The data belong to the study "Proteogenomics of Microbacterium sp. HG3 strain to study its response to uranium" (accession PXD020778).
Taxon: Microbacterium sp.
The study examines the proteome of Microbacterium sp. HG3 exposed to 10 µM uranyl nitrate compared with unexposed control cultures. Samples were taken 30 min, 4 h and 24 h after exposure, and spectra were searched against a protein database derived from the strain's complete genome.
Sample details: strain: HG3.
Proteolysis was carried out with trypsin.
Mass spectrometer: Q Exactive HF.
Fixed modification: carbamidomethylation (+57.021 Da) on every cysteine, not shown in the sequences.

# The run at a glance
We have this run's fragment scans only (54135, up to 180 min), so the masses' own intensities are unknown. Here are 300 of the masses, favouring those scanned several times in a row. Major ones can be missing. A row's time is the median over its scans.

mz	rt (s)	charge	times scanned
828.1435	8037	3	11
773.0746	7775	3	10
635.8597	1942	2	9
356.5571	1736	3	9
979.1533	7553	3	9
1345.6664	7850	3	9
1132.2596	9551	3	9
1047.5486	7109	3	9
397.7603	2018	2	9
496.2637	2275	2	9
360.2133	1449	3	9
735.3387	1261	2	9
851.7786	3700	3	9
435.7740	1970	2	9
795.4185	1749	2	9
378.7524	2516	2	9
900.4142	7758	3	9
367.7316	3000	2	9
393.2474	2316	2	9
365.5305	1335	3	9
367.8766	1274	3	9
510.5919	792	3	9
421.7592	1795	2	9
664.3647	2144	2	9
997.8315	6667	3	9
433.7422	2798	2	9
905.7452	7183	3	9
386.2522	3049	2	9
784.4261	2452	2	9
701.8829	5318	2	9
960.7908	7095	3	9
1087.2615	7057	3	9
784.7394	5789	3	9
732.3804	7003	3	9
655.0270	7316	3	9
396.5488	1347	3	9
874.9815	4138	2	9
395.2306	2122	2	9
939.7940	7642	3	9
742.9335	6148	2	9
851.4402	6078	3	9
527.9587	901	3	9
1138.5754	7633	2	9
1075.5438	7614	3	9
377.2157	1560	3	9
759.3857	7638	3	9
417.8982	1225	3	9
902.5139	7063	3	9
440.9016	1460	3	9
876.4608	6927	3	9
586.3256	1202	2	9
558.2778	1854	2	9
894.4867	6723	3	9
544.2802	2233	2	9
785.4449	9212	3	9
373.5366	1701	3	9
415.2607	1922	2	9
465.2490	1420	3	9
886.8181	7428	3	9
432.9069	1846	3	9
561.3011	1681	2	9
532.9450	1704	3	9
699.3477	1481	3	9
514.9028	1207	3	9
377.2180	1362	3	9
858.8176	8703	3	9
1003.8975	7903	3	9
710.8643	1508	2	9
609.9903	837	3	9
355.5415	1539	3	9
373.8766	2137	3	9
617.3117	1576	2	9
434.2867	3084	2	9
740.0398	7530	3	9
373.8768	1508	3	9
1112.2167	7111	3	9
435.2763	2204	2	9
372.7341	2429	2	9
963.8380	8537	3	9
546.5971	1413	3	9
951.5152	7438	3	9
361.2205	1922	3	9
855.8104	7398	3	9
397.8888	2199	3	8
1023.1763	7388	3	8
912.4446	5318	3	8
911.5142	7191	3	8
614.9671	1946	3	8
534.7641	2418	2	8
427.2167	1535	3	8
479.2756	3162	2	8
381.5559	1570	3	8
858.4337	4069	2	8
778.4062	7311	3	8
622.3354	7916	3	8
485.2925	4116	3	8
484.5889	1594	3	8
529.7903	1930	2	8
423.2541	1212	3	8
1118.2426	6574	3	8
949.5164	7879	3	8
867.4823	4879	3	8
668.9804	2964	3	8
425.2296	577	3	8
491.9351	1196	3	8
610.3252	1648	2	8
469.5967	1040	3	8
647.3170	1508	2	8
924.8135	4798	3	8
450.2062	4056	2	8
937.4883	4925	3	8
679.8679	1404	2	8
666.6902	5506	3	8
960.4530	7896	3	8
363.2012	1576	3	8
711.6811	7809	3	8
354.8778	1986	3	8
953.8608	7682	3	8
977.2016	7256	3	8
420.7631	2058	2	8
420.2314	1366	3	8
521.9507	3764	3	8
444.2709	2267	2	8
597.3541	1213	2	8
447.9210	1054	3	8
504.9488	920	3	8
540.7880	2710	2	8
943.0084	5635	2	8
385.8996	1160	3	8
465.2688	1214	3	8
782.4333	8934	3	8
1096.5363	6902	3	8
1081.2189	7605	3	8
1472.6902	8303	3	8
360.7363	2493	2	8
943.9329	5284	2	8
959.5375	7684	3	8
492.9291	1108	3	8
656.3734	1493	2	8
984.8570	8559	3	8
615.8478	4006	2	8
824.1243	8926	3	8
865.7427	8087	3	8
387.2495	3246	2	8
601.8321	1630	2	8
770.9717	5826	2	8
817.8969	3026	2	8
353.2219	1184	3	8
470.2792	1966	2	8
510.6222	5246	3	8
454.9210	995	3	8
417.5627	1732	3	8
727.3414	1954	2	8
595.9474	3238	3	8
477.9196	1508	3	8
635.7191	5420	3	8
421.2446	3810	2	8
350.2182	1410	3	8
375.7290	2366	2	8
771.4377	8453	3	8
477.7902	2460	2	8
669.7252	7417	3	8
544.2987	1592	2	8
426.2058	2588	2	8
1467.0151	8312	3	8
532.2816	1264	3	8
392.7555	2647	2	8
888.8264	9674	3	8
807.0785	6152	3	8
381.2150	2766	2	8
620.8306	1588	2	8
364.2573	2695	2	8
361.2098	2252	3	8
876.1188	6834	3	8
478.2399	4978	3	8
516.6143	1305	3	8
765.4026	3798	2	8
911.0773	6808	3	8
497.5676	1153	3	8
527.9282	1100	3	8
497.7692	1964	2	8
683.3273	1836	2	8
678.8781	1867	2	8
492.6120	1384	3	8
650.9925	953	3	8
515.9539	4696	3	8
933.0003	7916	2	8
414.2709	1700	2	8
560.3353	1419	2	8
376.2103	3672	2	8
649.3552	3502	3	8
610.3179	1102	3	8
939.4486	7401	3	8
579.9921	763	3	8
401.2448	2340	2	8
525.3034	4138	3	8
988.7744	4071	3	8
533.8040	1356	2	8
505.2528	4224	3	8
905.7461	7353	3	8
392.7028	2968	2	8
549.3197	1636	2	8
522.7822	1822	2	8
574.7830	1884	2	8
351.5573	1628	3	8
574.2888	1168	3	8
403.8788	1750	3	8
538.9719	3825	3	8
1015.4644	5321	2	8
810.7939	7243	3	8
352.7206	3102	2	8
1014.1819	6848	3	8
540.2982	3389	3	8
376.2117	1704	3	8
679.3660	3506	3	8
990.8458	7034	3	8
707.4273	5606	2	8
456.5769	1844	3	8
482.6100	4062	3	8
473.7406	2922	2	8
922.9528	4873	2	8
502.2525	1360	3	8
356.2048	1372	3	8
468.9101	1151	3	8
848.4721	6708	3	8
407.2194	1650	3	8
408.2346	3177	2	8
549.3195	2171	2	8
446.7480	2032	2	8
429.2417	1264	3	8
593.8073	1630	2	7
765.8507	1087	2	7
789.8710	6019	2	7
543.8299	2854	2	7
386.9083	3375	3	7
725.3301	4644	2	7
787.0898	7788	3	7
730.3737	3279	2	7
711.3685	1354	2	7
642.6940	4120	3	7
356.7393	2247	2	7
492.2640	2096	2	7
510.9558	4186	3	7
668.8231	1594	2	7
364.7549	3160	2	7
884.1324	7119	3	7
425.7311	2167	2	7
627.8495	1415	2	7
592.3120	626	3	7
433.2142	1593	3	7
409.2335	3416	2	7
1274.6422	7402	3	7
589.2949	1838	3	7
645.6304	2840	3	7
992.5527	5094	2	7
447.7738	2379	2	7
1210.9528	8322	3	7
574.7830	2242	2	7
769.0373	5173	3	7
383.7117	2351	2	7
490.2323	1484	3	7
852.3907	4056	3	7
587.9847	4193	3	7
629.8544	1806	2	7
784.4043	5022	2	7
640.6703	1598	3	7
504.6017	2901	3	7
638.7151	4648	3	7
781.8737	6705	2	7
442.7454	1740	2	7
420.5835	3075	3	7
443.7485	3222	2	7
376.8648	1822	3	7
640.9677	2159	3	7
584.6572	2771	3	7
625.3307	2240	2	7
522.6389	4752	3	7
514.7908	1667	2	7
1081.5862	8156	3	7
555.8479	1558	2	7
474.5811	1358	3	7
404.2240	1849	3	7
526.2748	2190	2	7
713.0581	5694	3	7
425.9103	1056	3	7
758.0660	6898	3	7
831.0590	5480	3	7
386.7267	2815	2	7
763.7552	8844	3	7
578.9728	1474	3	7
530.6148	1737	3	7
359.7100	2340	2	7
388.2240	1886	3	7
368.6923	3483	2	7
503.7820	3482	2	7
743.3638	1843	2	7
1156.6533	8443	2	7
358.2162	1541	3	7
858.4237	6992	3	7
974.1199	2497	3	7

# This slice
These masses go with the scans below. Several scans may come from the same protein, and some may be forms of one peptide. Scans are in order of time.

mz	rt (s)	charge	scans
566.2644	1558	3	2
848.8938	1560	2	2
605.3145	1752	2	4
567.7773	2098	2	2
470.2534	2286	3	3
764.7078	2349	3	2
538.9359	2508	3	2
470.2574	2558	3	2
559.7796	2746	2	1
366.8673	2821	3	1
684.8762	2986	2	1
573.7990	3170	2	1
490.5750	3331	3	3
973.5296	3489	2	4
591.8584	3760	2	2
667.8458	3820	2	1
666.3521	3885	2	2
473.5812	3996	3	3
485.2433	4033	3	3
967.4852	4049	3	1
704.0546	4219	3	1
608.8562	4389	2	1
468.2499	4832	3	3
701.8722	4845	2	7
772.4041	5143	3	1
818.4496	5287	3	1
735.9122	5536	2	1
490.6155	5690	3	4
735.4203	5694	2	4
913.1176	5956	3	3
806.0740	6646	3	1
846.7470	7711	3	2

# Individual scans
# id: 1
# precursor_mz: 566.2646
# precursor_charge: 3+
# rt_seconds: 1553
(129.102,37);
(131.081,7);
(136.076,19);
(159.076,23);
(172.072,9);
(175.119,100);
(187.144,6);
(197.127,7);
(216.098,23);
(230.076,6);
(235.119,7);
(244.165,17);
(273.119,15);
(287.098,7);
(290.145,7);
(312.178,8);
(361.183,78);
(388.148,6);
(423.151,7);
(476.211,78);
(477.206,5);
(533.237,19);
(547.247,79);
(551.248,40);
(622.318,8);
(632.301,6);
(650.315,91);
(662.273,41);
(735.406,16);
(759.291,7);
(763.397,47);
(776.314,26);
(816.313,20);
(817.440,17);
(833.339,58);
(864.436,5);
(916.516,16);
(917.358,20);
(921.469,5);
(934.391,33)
Matches: {"KGSYDVLTGNDADADR": "99%"}
Source protein: Phosphoglucomutase, alpha-D-glucose phosphate-specific (pgm, A0A4Y4BDR8, Microbacterium maritypicum)
Peak labels: y1 175.119, y2 290.145, y3 361.183, y4 476.211, y5 547.247, y6 662.273, y7 776.314, y8 833.339, y9 934.391, b5 551.248, b6 650.315, b7 763.397, b9 921.469, y2-NH3 273.119, y7-NH3 759.291, y8-NH3 816.313, y9-NH3 917.358, b5-H2O 533.237, b6-H2O 632.301, a6 622.318, a7 735.406, internal TG-CO 131.081, internal TG 159.076, internal GN 172.072, internal ND 230.076, internal GND 287.098, internal TGND 388.148, internal GSYD 423.151, imm(Y) 136.076

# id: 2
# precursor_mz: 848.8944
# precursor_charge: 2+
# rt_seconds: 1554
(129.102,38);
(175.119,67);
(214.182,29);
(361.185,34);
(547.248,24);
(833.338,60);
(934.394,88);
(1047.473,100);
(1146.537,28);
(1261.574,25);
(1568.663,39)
Same neutral mass as scan 1, in a different charge state and at about the same time. Recurring here: that scan's y1, y3, y5, y8 and y9.
Matches: {"KGSYDVLTGNDADADR": "99%"}
Source protein: Phosphoglucomutase, alpha-D-glucose phosphate-specific (pgm, A0A4Y4BDR8, Microbacterium maritypicum)
Peak labels: y1 175.119, y3 361.185, y5 547.248, y8 833.338, y9 934.394, y10 1047.473, y11 1146.537, y12 1261.574, y15 1568.663

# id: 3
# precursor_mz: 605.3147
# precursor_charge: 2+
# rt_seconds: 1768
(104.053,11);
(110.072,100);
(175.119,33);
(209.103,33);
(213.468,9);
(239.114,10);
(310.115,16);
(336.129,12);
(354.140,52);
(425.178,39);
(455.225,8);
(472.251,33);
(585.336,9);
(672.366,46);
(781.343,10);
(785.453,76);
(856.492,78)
Matches: {"DTHALSLPAER": "99%"}
Source protein: Phosphoglucomutase, alpha-D-glucose phosphate-specific (pgm, A0A4Y4BDR8, Microbacterium maritypicum)
Peak labels: y1 175.119, y4 472.251, y5 585.336, y6 672.366, y7 785.453, y8 856.492, b3 354.140, b4 425.178, y4-NH3 455.225, b3-H2O 336.129, internal HA 209.103, internal TH 239.114, imm(H) 110.072

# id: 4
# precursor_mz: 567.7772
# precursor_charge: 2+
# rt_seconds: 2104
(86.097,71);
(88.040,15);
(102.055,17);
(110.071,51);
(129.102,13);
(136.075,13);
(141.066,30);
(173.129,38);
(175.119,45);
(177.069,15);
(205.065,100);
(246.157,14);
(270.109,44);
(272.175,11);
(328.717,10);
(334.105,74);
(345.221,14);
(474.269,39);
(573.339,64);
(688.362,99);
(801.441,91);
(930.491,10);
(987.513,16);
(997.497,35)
Matches: {"M[Oxidation]GELDVEVAR": "99%"}
Source protein: Phosphate-specific transport system accessory protein PhoU (MLI01_05350, A0A4Y4B596, Microbacterium maritypicum)
Peak labels: y1 175.119, y2 246.157, y3 345.221, y4 474.269, y5 573.339, y6 688.362, y7 801.441, y8 930.491, y9 987.513, b2 205.065, b3 334.105, b2-CH4SO 141.066, b3-CH4SO 270.109, a2 177.069, imm(L/I) 86.097, imm(D) 88.040, imm(E) 102.055

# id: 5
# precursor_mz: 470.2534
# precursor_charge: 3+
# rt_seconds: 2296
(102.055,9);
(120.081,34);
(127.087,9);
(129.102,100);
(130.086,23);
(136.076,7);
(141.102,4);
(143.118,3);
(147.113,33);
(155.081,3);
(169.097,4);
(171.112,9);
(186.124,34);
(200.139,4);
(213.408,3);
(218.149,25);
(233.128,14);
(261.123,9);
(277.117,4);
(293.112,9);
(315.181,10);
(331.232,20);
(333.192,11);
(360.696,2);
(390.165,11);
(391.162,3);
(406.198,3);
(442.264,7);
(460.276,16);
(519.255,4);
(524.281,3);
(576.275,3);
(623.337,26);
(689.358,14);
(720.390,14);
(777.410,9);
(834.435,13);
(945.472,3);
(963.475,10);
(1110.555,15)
Matches: {"LGKFEGGPYELAK": "99%"}
Peak labels: y1 147.113, y2 218.149, y3 331.232, y4 460.276, y5 623.337, y6 720.390, y6 2+ 360.696, y7 777.410, y8 834.435, y9 963.475, y10 1110.555, b2 171.112, b7 689.358, y1-H2O 129.102, y1-NH3 130.086, y2-H2O 200.139, y4-H2O 442.264, y9-H2O 945.472, b3-H2O 2+ 141.102, a2 143.118, internal GP-CO 127.087, internal GP 155.081, internal GK 186.124, internal PY-CO 233.128, internal PY 261.123, internal FE 277.117, internal YE 293.112, internal GKF 333.192, internal PYE 390.165, internal FEGG 391.162, internal YEL 406.198, imm(E) 102.055, imm(F) 120.081, imm(Y) 136.076

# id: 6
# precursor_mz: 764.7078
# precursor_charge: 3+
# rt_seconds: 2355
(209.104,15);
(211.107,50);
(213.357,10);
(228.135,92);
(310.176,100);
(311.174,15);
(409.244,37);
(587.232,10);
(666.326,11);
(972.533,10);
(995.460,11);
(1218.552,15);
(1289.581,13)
Matches: {"VQTEHAWFAARPSGTEDVYK": "90%"}
Source protein: Phosphoglucomutase, alpha-D-glucose phosphate-specific (pgm, A0A4Y4BDR8, Microbacterium maritypicum)
Peak labels: y2 310.176, y3 409.244, y9 995.460, b2 228.135, b6 666.326, b2-NH3 211.107, b3-H2O 311.174, internal HA 209.104, internal PSGTED 587.232

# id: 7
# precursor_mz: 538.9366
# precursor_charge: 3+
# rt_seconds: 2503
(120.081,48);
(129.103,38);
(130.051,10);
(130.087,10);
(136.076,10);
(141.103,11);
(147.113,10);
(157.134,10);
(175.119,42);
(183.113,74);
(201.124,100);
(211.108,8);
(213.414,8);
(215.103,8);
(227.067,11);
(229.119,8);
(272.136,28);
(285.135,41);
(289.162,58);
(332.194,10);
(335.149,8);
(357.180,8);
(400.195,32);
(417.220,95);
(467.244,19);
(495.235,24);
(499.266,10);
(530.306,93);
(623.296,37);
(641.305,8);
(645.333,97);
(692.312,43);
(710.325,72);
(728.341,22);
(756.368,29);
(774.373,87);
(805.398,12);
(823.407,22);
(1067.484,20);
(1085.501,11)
Matches: {"EVFHQSLEDLQNR": "99%"}
Source protein: Phosphate-specific transport system accessory protein PhoU (MLI01_05350, A0A4Y4B596, Microbacterium maritypicum)
Peak labels: y1 175.119, y2 289.162, y3 417.220, y4 530.306, y5 645.333, y6 774.373, b2 229.119, b5 641.305, b6 728.341, b9 1085.501, y2-NH3 272.136, y3-NH3 400.195, y6-H2O 756.368, b2-H2O 211.108, b4-H2O 495.235, b5-H2O 623.296, b6-H2O 710.325, b7-H2O 823.407, b9-H2O 1067.484, a2 201.124, internal FH 285.135, internal DLQ 357.180, imm(F) 120.081

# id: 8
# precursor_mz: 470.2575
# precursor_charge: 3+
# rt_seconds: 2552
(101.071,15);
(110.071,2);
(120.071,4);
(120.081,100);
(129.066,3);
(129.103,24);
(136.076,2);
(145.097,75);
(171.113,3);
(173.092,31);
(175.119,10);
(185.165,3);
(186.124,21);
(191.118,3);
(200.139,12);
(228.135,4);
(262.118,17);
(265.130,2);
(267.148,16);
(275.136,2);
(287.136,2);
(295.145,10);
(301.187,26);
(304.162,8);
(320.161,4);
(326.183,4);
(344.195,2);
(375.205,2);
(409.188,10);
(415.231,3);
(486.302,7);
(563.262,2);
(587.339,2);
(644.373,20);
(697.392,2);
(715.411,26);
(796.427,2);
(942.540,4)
Matches: {"TAFFNIAGTGKPGK": "99%"}
Source protein: Phosphate ABC transporter ATP-binding protein PstB (pstB, A0ACD4B3Y7, Microbacterium maritypicum)
Peak labels: y3 301.187, y5 486.302, y7 644.373, y8 715.411, y10 942.540, b2 173.092, b3 320.161, y1-H2O 129.103, y2-H2O 186.124, y8-H2O 697.392, b5-H2O 563.262, a2 145.097, internal AG-CO 101.071, internal AG 129.066, internal NI-CO 200.139, internal NI 228.135, internal FN 262.118, internal FF-CO 267.148, internal AGTG 287.136, internal FF 295.145, internal GTGK 344.195, internal FNI 375.205, internal FFN 409.188, imm(F) 120.081

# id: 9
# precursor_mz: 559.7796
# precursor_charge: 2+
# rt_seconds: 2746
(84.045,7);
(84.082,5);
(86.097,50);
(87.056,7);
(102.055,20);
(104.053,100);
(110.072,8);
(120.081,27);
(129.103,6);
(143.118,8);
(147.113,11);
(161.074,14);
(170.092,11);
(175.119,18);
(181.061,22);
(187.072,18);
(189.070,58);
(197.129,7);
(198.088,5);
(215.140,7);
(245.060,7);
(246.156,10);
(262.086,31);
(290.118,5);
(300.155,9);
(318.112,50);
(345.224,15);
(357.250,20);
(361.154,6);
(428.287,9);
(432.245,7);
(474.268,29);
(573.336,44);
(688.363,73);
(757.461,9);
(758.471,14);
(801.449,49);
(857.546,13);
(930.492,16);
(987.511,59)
Against scan 4, this peptide measures about 16.00 Da lighter. The peaks in common include scan 4's y2, y3, y4, y5, y6, y7, y8 and y9. Moved by the same mass: that scan's b2 to 189.070, b3 to 318.112.
Matches: {"MGELDVEVAR": "99%"}
Source protein: Phosphate-specific transport system accessory protein PhoU (MLI01_05350, A0A4Y4B596, Microbacterium maritypicum)
Peak labels: y1 175.119, y2 246.156, y3 345.224, y4 474.268, y5 573.336, y6 688.363, y7 801.449, y8 930.492, y9 987.511, b2 189.070, b3 318.112, a2 161.074, a3 290.118, internal GE 187.072, internal GEL 300.155, imm(E-H2O) 84.045, imm(L/I) 86.097, imm(E) 102.055, imm(M) 104.053

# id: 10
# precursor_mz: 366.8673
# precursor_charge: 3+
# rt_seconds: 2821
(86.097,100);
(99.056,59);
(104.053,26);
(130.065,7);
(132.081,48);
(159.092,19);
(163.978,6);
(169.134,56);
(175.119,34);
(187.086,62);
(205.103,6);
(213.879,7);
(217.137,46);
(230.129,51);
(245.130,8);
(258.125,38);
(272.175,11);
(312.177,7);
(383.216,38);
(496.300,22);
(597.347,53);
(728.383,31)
Matches: {"AWIMTIAHR": "99%"}
Source protein: ECF RNA polymerase sigma factor SigK (sigK, A0ACD4B3U3, Microbacterium maritypicum)
Peak labels: y1 175.119, y2 312.177, y3 383.216, y4 496.300, y5 597.347, y6 728.383, b2 258.125, a2 230.129, internal IM-CO 217.137, internal IM 245.130, imm(L/I) 86.097, imm(M) 104.053, imm(W) 159.092

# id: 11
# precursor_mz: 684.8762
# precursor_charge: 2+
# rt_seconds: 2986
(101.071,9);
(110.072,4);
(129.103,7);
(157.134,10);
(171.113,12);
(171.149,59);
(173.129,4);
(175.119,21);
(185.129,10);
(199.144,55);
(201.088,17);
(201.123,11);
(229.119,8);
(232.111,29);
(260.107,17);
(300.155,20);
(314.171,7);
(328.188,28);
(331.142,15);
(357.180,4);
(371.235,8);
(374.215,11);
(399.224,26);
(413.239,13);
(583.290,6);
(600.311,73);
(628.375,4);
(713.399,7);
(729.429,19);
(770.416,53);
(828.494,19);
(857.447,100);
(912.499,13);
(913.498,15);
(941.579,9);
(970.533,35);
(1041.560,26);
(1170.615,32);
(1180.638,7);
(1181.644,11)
Matches: {"VVEALSGLPEAQR": "99%"}
Source protein: ECF RNA polymerase sigma factor SigK (sigK, A0ACD4B3U3, Microbacterium maritypicum)
Peak labels: y1 175.119, y3 374.215, y5 600.311, y6 713.399, y7 770.416, y8 857.447, y9 970.533, y11 1170.615, b2 199.144, b3 328.188, b4 399.224, y5-NH3 583.290, a2 171.149, internal AL-CO 157.134, internal GL 171.113, internal LS-CO 173.129, internal AL 185.129, internal EA 201.088, internal LS 201.123, internal VE 229.119, internal VEA 300.155, internal EAL 314.171, internal VEAL 413.239, imm(Q) 101.071

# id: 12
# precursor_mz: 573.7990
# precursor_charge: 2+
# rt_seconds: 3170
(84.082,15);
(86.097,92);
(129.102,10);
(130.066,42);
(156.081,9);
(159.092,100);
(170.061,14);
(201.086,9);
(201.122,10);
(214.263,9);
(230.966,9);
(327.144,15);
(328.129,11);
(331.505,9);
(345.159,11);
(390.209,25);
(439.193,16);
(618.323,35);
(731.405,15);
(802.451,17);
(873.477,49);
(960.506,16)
Matches: {"WSAALLDSQR": "99%"}
Source protein: Pyridoxal-dependent decarboxylase (NMQ05_15225, A0ACD4B4G8, Microbacterium maritypicum)
Peak labels: y3 390.209, y5 618.323, y6 731.405, y7 802.451, y8 873.477, y9 960.506, b3 345.159, b3-H2O 327.144, imm(L/I) 86.097, imm(W) 159.092

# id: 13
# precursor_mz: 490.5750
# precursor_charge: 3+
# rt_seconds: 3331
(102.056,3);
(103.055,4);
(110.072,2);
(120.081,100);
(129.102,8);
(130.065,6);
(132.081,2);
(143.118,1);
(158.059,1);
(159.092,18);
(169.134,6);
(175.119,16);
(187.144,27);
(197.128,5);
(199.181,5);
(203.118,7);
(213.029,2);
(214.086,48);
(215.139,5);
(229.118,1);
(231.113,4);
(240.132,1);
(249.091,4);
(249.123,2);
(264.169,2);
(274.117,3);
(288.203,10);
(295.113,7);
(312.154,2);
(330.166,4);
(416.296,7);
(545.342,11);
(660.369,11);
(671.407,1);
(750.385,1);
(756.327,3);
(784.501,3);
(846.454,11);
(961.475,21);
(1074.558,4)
Matches: {"FM[Oxidation]TLDWDEKIR": "99%"}
Source protein: Phosphoglucomutase, alpha-D-glucose phosphate-specific (pgm, A0A4Y4BDR8, Microbacterium maritypicum)
Peak labels: y1 175.119, y2 288.203, y3 416.296, y4 545.342, y5 660.369, y6 846.454, y7 961.475, y8 1074.558, b2 295.113, y4-H2O 2+ 264.169, b2-CH4SO 231.113, internal TL-CO 187.144, internal TL-H2O 197.128, internal TL 215.139, internal LD 229.118, internal M[Oxidation]T 249.091, internal TLD-H2O 312.154, internal TLD 330.166, imm(E) 102.056, imm(F) 120.081, imm(W) 159.092

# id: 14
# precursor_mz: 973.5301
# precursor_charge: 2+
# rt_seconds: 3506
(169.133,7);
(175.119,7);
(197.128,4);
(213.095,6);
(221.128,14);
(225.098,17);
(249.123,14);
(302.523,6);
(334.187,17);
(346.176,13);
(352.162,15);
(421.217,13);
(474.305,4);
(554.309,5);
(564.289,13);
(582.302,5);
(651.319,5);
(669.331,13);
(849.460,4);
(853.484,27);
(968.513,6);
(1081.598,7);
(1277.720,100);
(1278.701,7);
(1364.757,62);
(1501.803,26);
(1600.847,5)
Matches: {"TFPVHSPVIDHIEVVTR": "99%"}
Source protein: Large ribosomal subunit protein bL19 (rplS, A0A4Y4B2M0, Microbacterium maritypicum)
Peak labels: y1 175.119, y4 474.305, y7 853.484, y8 968.513, y9 1081.598, y11 1277.720, y12 1364.757, y13 1501.803, y15 2+ 849.460, b2 249.123, b3 346.176, b5 582.302, b6 669.331, b5-H2O 564.289, b6-H2O 651.319, a2 221.128, a5 554.309, internal PV-CO 169.133, internal PV 197.128, internal HS 225.098, internal PVH 334.187, internal PVHS 421.217

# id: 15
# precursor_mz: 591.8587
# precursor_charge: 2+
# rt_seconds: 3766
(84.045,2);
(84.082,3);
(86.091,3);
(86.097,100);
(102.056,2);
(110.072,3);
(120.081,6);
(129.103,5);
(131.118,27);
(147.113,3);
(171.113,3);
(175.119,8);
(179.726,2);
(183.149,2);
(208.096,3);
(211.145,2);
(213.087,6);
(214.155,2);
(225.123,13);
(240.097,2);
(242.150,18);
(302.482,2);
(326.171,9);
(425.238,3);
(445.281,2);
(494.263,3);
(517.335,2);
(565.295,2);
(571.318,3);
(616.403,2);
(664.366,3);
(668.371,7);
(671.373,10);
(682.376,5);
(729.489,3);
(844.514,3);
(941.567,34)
Matches: {"IQPDLVSVAIK": "99%"}
Source protein: acetyl-CoA C-acyltransferase (fadA_1, A0A4Y3QKL7, Microbacterium testaceum)
Peak labels: y1 147.113, y5 517.335, y6 616.403, y7 729.489, y8 844.514, y9 941.567, b2 242.150, y1-H2O 129.103, b2-NH3 225.123, a2 214.155, internal VA 171.113, internal PD 213.087, internal PDL 326.171, internal PDLV 425.238, imm(Q-NH3) 84.045, imm(K-NH3) 84.082, imm(L/I) 86.097

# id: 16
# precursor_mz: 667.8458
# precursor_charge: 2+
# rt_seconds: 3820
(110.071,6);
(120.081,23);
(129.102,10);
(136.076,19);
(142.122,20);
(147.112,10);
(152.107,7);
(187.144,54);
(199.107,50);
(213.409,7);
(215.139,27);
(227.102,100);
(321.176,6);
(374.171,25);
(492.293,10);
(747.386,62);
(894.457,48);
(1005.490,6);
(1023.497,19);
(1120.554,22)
Matches: {"LTPEFPDLTSSK": "99%"}
Source protein: MerR family transcriptional regulator (NMQ05_07065, A0ACD4B9T0, Microbacterium maritypicum)
Peak labels: y1 147.112, y3 321.176, y7 747.386, y8 894.457, y9 1023.497, y10 1120.554, b2 215.139, y1-H2O 129.102, y9-H2O 1005.490, a2 187.144, internal TP 199.107, internal PE 227.102, internal PEF 374.171, imm(F) 120.081

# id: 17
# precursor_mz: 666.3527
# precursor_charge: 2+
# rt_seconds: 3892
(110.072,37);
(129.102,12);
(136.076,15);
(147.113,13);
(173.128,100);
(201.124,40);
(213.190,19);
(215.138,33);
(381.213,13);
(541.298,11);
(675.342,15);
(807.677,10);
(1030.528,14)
Matches: {"SLTGANLWNEVK": "90%"}
Source protein: Phosphate ABC transporter ATP-binding protein PstB (pstB, A0ACD4B3Y7, Microbacterium maritypicum)
Peak labels: y1 147.113, y5 675.342, y9 1030.528, b2 201.124, y1-H2O 129.102, a2 173.128, internal LT 215.138

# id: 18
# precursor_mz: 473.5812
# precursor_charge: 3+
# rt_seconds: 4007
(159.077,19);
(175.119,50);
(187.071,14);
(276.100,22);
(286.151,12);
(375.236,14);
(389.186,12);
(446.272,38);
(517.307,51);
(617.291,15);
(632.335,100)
Matches: {"M[Oxidation]QILDAVDAASLR": "99%"}
Source protein: Large ribosomal subunit protein bL19 (rplS, A0A4Y4B2M0, Microbacterium maritypicum)
Peak labels: y1 175.119, y3 375.236, y4 446.272, y5 517.307, y6 632.335, b2 276.100, b3 389.186, b5 617.291, internal AS 159.077, internal DA 187.071

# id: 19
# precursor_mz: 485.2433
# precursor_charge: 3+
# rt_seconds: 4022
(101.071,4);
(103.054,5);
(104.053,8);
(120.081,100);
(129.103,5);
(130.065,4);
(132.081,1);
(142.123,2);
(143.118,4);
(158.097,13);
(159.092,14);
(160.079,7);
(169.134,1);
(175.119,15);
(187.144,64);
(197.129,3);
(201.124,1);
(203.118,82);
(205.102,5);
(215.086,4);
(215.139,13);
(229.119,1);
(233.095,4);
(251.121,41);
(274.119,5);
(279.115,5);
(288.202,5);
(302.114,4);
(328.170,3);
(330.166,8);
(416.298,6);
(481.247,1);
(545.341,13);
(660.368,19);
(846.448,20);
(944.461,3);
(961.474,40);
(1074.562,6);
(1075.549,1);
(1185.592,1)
Relative to scan 13, this peptide measures about 16.00 Da lighter. Shared peaks include scan 13's y1, y2, y3, y4, y5, y6, y7 and y8. Shifted by that mass: scan 13's b2 to 279.115.
Matches: {"FMTLDWDEKIR": "99%"}
Source protein: Phosphoglucomutase, alpha-D-glucose phosphate-specific (pgm, A0A4Y4BDR8, Microbacterium maritypicum)
Peak labels: y1 175.119, y2 288.202, y3 416.298, y4 545.341, y5 660.368, y6 846.448, y7 961.474, y8 1074.562, b2 279.115, a2 251.121, internal TL-CO 187.144, internal TL-H2O 197.129, internal LD-CO 201.124, internal MT-CO 205.102, internal MT-H2O 215.086, internal TL 215.139, internal LD 229.119, internal MT 233.095, internal DW-CO 274.119, internal DW 302.114, internal TLD 330.166, imm(M) 104.053, imm(F) 120.081, imm(W) 159.092

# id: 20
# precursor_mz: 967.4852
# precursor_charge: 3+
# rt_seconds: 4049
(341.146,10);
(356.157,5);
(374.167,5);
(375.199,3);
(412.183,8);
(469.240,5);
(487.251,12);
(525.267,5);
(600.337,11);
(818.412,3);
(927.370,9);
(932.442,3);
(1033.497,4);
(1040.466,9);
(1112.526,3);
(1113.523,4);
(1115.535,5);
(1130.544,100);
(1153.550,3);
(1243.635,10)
Matches: {"IMPGIENAREQGIDAQGPVPADTAFFR": "45%", "another sequence or form": "55%"}
Source protein: 4-hydroxythreonine-4-phosphate dehydrogenase PdxA (pdxA, A0A2T7WDI8, Microbacterium testaceum), if the peptide is right
Peak labels: b22 2+ 1130.544

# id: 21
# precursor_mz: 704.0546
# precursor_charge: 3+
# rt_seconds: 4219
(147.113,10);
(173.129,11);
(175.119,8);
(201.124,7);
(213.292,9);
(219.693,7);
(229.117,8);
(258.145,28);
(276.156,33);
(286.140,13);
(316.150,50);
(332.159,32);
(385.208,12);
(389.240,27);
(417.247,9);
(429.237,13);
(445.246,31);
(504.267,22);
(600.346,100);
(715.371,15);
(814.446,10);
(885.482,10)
Matches: {"VGLDVGGTKIDAVAVDPSGAIR": "90%"}
Peak labels: y1 175.119, y6 600.346, y7 715.371, y8 814.446, y9 885.482, b4 385.208, internal GLD 286.140

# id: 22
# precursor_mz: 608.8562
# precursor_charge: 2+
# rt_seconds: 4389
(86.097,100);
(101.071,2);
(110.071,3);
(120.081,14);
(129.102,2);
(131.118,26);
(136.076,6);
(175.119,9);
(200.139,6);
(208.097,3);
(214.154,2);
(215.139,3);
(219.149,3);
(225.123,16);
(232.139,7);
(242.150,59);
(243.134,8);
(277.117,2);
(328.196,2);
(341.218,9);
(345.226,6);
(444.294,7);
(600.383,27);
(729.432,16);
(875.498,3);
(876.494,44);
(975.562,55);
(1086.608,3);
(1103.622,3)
Matches: {"IQVFQ[Deamidated]GVVIGR": "99%"}
Source protein: Large ribosomal subunit protein bL19 (rplS, A0A4Y4B2M0, Microbacterium maritypicum)
Peak labels: y1 175.119, y2 232.139, y3 345.226, y4 444.294, y6 600.383, y7 729.432, y8 876.494, y9 975.562, y10 1103.622, b2 242.150, b3 341.218, y3-NH3 328.196, b2-NH3 225.123, a2 214.154, internal FQ[Deamidated] 277.117, imm(L/I) 86.097, imm(Q) 101.071, imm(F) 120.081

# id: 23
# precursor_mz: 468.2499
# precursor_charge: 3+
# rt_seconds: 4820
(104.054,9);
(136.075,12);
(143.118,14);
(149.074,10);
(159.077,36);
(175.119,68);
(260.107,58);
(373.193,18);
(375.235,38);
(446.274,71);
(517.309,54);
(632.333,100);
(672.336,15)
Compared with scan 18, this peptide measures about 15.99 Da lighter. Shared peaks include scan 18's y1, y3, y4, y5 and y6. Moved by the same mass: that scan's b2 to 260.107, b3 to 373.193.
Matches: {"MQILDAVDAASLR": "99%"}
Source protein: Large ribosomal subunit protein bL19 (rplS, A0A4Y4B2M0, Microbacterium maritypicum)
Peak labels: y1 175.119, y3 375.235, y4 446.274, y5 517.309, y6 632.333, b2 260.107, b3 373.193, b6 672.336, internal AS 159.077, imm(M) 104.054

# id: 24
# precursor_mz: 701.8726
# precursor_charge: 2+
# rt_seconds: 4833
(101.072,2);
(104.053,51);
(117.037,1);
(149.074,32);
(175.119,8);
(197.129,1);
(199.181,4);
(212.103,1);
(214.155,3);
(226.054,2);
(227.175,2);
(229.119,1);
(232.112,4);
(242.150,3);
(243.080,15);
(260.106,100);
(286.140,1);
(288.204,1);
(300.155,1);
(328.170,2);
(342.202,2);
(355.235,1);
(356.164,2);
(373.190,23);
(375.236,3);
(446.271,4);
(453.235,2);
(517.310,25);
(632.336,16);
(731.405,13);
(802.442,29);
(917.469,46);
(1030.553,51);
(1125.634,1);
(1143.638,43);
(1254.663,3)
The same neutral mass as scan 23, at another charge and at about the same time. Shared peaks include that scan's b2, b3, y1, y3, y4, y5 and y6.
Matches: {"MQILDAVDAASLR": "99%"}
Source protein: Large ribosomal subunit protein bL19 (rplS, A0A4Y4B2M0, Microbacterium maritypicum)
Peak labels: y1 175.119, y2 288.204, y3 375.236, y4 446.271, y5 517.310, y6 632.336, y7 731.405, y8 802.442, y9 917.469, y10 1030.553, y11 1143.638, b2 260.106, b3 373.190, y11-H2O 1125.634, y12-NH3 1254.663, b2-NH3 243.080, b3-NH3 356.164, a2 232.112, internal IL-CO 199.181, internal QI-CO 214.155, internal IL 227.175, internal LD 229.119, internal QI 242.150, internal DAV 286.140, internal LDA 300.155, internal ILD 342.202, internal QIL 355.235, imm(Q) 101.072, imm(M) 104.053

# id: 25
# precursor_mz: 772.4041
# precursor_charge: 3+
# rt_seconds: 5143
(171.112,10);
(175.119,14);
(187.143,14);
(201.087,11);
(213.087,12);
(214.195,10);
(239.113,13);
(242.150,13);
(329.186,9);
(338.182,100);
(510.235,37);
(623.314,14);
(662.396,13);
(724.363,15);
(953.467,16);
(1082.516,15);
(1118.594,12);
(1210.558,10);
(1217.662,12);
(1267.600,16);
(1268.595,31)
Matches: {"LGLGGAQIDSWWFPHRRYR": "60%", "another sequence or form": "40%"}
Source protein: NAD-dependent epimerase (RSA3_02745, A0A147FB74, Microbacterium testaceum), if the peptide is right
Peak labels: y1 175.119, y2 338.182, y8 1217.662, b2 171.112, b12-NH3 1267.600

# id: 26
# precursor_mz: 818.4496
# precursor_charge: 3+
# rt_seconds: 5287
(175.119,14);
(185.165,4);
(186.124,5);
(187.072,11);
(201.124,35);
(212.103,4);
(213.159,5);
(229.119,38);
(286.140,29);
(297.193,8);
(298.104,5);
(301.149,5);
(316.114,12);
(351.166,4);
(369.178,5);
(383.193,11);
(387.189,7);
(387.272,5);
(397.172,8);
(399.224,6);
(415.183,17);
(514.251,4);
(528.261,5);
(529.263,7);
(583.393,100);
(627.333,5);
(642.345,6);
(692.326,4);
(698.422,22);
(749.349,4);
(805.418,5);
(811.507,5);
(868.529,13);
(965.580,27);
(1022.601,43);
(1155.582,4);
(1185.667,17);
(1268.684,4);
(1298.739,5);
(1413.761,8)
Matches: {"VEGEVLLDGKDLYGPGIDPVLVR": "99%"}
Source protein: Phosphate ABC transporter ATP-binding protein PstB (pstB, A0ACD4B3Y7, Microbacterium maritypicum)
Peak labels: y1 175.119, y3 387.272, y5 583.393, y6 698.422, y7 811.507, y8 868.529, y9 965.580, y10 1022.601, y11 1185.667, y12 1298.739, y13 1413.761, b2 229.119, b3 286.140, b4 415.183, b5 514.251, b6 627.333, b11 1155.582, b12 1268.684, b4-H2O 397.172, a2 201.124, a4 387.189, internal VL-CO 185.165, internal GK 186.124, internal EG 187.072, internal GPG 212.103, internal VL 213.159, internal EGE-H2O 298.104, internal DGK 301.149, internal EGE 316.114, internal PGID 383.193, internal GEVL 399.224

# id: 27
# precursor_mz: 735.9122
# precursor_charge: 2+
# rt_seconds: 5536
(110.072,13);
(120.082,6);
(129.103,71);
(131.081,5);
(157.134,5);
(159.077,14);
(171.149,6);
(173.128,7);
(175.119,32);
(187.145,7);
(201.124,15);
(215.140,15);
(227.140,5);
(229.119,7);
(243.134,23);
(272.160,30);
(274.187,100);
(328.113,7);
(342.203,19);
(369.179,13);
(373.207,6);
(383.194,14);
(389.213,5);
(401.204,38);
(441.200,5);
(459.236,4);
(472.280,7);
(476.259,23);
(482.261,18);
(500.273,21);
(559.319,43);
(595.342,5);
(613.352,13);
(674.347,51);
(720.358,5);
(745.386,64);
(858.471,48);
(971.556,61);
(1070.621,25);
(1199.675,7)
Matches: {"SAIEVLLAN[Deamidated]GIDVR": "99%"}
Source protein: Phosphoglucomutase, alpha-D-glucose phosphate-specific (pgm, A0A4Y4BDR8, Microbacterium maritypicum)
Peak labels: y1 175.119, y2 274.187, y3 389.213, y5 559.319, y6 674.347, y7 745.386, y8 858.471, y9 971.556, y10 1070.621, y11 1199.675, b2 159.077, b3 272.160, b4 401.204, b5 500.273, b6 613.352, b4-H2O 383.194, b5-H2O 482.261, b6-H2O 595.342, a2 131.081, a4 373.207, a5 472.280, internal EV-CO 201.124, internal IE-CO 215.140, internal EV 229.119, internal IE 243.134, internal IEV 342.203

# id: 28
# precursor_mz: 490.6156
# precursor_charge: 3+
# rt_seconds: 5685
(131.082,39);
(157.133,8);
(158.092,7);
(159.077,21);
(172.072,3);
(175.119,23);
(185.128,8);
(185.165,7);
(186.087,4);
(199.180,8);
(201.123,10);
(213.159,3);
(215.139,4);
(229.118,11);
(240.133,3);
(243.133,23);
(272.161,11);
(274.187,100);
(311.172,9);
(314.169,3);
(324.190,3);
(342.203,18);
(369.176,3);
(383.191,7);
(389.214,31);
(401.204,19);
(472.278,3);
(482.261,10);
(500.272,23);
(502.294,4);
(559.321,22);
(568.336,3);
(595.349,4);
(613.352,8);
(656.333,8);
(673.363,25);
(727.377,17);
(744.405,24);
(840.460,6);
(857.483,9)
Compared with scan 27, this peptide measures about 0.98 Da lighter. The peaks in common include that scan's b3, b4, b5, b6, y1, y2, y3 and y5. Moved by the same mass: that scan's y6 to 673.363, y7 to 744.405, y8 to 857.483.
Matches: {"SAIEVLLANGIDVR": "99%"}
Source protein: Phosphoglucomutase, alpha-D-glucose phosphate-specific (pgm, A0A4Y4BDR8, Microbacterium maritypicum)
Peak labels: y1 175.119, y2 274.187, y3 389.214, y4 502.294, y5 559.321, y6 673.363, y7 744.405, y8 857.483, b2 159.077, b3 272.161, b4 401.204, b5 500.272, b6 613.352, y1-NH3 158.092, y6-NH3 656.333, y7-NH3 727.377, y8-NH3 840.460, b4-H2O 383.191, b5-H2O 482.261, b6-H2O 595.349, a2 131.082, a5 472.278, internal AI-CO 157.133, internal NG 172.072, internal AI 185.128, internal VL-CO 185.165, internal AN 186.087, internal EV-CO 201.123, internal VL 213.159, internal IE-CO 215.139, internal EV 229.118, internal IE 243.133, internal AIE 314.169, internal IEV-H2O 324.190, internal IEV 342.203

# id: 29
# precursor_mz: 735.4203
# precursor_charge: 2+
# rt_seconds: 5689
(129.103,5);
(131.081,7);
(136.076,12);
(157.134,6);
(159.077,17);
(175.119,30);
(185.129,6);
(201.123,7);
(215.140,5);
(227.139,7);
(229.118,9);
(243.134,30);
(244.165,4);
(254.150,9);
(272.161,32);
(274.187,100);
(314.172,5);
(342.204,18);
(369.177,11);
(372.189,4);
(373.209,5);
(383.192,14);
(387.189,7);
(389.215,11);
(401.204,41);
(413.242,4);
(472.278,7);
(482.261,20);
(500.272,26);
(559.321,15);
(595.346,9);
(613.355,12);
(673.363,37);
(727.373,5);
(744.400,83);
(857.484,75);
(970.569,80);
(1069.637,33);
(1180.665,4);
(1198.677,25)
Same neutral mass as scan 28, in a different charge state and at about the same time. The peaks in common include that scan's b6, y1, y2, y3, y5, y6, y7 and y8.
Matches: {"SAIEVLLANGIDVR": "99%"}
Source protein: Phosphoglucomutase, alpha-D-glucose phosphate-specific (pgm, A0A4Y4BDR8, Microbacterium maritypicum)
Peak labels: y1 175.119, y2 274.187, y3 389.215, y5 559.321, y6 673.363, y7 744.400, y8 857.484, y9 970.569, y10 1069.637, y11 1198.677, b2 159.077, b3 272.161, b4 401.204, b5 500.272, b6 613.355, y3-NH3 372.189, y7-NH3 727.373, y11-H2O 1180.665, b3-H2O 254.150, b4-H2O 383.192, b5-H2O 482.261, b6-H2O 595.346, a2 131.081, a3 244.165, a4 373.209, a5 472.278, internal AI-CO 157.134, internal AI 185.129, internal EV-CO 201.123, internal IE-CO 215.140, internal EV 229.118, internal IE 243.134, internal AIE 314.172, internal IEV 342.204, internal AIEV 413.242

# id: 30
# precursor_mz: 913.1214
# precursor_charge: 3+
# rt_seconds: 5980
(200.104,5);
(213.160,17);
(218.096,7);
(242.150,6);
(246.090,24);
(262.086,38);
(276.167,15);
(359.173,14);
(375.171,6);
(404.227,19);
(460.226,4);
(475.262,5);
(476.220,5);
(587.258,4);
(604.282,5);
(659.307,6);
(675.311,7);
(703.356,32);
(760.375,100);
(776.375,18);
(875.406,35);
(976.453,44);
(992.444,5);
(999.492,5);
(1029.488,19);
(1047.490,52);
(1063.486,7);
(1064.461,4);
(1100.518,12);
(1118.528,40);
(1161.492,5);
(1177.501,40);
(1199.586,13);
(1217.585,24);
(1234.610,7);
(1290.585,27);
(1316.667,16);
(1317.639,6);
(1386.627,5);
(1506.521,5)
Matches: unknown

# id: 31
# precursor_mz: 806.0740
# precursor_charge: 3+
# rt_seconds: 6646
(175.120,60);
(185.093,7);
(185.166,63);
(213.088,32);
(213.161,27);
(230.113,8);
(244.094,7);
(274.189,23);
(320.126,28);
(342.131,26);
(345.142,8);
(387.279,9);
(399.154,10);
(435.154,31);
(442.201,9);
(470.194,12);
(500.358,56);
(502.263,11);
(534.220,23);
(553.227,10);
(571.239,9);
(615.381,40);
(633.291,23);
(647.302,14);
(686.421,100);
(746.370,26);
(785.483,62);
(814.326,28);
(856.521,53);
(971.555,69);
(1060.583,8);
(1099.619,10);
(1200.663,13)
Matches: {"VIDGFDVPDEGATQDAVADLLVR selected as M+1": "80%", "VIDGFDVPEDGATQDAVADLIVR selected as M+1": "5%"}
Peak labels, assuming the first: y1 175.120, y2 274.189, y4 500.358, y5 615.381, y6 686.421, y7 785.483, y8 856.521, y9 971.555, y10 1099.619, y11 1200.663, b2 213.161, b6 647.302, b7 746.370, a2 185.166, internal PD-CO 185.093, internal PD 213.088, internal TQ 230.113, internal QD 244.094, internal DGF 320.126, internal PDE 342.131, internal TQD 345.142, internal PDEG 399.154, internal DGFD 435.154, internal PDEGAT 571.239

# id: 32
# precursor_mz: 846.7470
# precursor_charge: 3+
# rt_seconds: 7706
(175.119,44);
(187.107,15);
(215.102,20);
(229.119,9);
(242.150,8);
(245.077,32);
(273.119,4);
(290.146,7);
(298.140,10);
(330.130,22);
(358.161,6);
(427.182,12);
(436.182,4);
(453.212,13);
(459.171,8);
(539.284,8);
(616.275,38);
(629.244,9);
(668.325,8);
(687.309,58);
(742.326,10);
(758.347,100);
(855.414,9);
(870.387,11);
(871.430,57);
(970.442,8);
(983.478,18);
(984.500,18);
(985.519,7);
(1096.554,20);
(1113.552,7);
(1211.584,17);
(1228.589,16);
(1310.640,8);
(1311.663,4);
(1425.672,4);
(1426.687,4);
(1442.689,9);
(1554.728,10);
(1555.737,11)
Matches: {"AGLPAEESDLIDVDELIAAYYDR": "95%"}
Source protein: Phosphoglucomutase, alpha-D-glucose phosphate-specific (pgm, A0A4Y4BDR8, Microbacterium maritypicum)
Peak labels: y1 175.119, y2 290.146, y3 453.212, y4 616.275, y5 687.309, y6 758.347, y7 871.430, y9 1113.552, y10 1228.589, y12 1442.689, b3 242.150, b6 539.284, b7 668.325, b9 870.387, b10 983.478, b11 1096.554, b12 1211.584, b13 1310.640, b14 1425.672, b15 1554.728, y2-NH3 273.119, y3-NH3 436.182, internal DV-CO 187.107, internal DV 215.102, internal DL 229.119, internal DE 245.077, internal PAE 298.140, internal AEE 330.130, internal DEL 358.161, internal PAEE 427.182, internal DVDE 459.171, internal PAEESD 629.244, b14 iso1 1426.687, b15 iso1 1555.737

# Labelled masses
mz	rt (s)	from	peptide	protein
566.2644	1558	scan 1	KGSYDVLTGNDADADR	pgm
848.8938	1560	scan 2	KGSYDVLTGNDADADR	pgm
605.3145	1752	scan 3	DTHALSLPAER	pgm
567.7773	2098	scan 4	M[Oxidation]GELDVEVAR	Phosphate-specific transport system accessory protein PhoU (A0A4Y4B596)
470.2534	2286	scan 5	LGKFEGGPYELAK	-
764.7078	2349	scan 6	VQTEHAWFAARPSGTEDVYK	pgm
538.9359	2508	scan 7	EVFHQSLEDLQNR	Phosphate-specific transport system accessory protein PhoU (A0A4Y4B596)
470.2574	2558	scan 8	TAFFNIAGTGKPGK	pstB
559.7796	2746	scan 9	MGELDVEVAR	Phosphate-specific transport system accessory protein PhoU (A0A4Y4B596)
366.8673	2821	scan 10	AWIMTIAHR	sigK
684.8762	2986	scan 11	VVEALSGLPEAQR	sigK
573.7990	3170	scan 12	WSAALLDSQR	Pyridoxal-dependent decarboxylase (A0ACD4B4G8)
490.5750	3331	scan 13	FM[Oxidation]TLDWDEKIR	pgm
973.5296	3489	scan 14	TFPVHSPVIDHIEVVTR	rplS
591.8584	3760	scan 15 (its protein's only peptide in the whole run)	IQPDLVSVAIK	acetyl-CoA C-acyltransferase (A0A4Y3QKL7) (rests on one peptide)
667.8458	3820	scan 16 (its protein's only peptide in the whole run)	LTPEFPDLTSSK	MerR family transcriptional regulator (A0ACD4B9T0) (rests on one peptide)
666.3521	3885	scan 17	SLTGANLWNEVK	pstB
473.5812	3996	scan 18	M[Oxidation]QILDAVDAASLR	rplS
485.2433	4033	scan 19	FMTLDWDEKIR	pgm
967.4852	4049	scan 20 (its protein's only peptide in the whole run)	IMPGIENAREQGIDAQGPVPADTAFFR (only a guess)	pdxA, if the peptide is right (rests on one peptide)
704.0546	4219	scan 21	VGLDVGGTKIDAVAVDPSGAIR	-
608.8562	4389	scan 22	IQVFQ[Deamidated]GVVIGR	rplS
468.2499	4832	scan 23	MQILDAVDAASLR	rplS
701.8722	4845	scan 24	MQILDAVDAASLR	rplS
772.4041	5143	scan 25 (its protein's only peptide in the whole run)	LGLGGAQIDSWWFPHRRYR (uncertain)	NAD-dependent epimerase (A0A147FB74), if the peptide is right (rests on one peptide)
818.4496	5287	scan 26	VEGEVLLDGKDLYGPGIDPVLVR	pstB
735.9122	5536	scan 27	SAIEVLLAN[Deamidated]GIDVR	pgm
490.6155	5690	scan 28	SAIEVLLANGIDVR	pgm
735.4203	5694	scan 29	SAIEVLLANGIDVR	pgm
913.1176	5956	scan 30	unassigned	-
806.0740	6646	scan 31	VIDGFDVPDEGATQDAVADLLVR selected as M+1 (uncertain)	-
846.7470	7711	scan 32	AGLPAEESDLIDVDELIAAYYDR	pgm

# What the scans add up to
- Scans 1, 2, 3, 6, 13, 19, 27, 28, 29 and 32: 6 peptides of Phosphoglucomutase, alpha-D-glucose phosphate-specific (pgm, A0A4Y4BDR8, Microbacterium maritypicum). These scans cover residues 5-27, 84-108, 269-279, 295-310 and 499-518 of its 547 residues.
- Scans 4, 7 and 9: 2 peptides of Phosphate-specific transport system accessory protein PhoU (MLI01_05350, A0A4Y4B596, Microbacterium maritypicum). These scans cover residues 7-19 and 128-137 of its 240 residues.
- Scans 8, 17 and 26: 3 peptides of Phosphate ABC transporter ATP-binding protein PstB (pstB, A0ACD4B3Y7, Microbacterium maritypicum). These scans cover residues 62-84, 129-140 and 218-231 of its 259 residues.
- Scans 10 and 11: 2 peptides of ECF RNA polymerase sigma factor SigK (sigK, A0ACD4B3U3, Microbacterium maritypicum). These scans cover residues 89-97 and 141-153 of its 199 residues.
- Scans 14, 18, 22, 23 and 24: 3 peptides of Large ribosomal subunit protein bL19 (rplS, A0A4Y4B2M0, Microbacterium maritypicum). These scans cover residues 7-19, 45-55 and 78-94 of its 121 residues.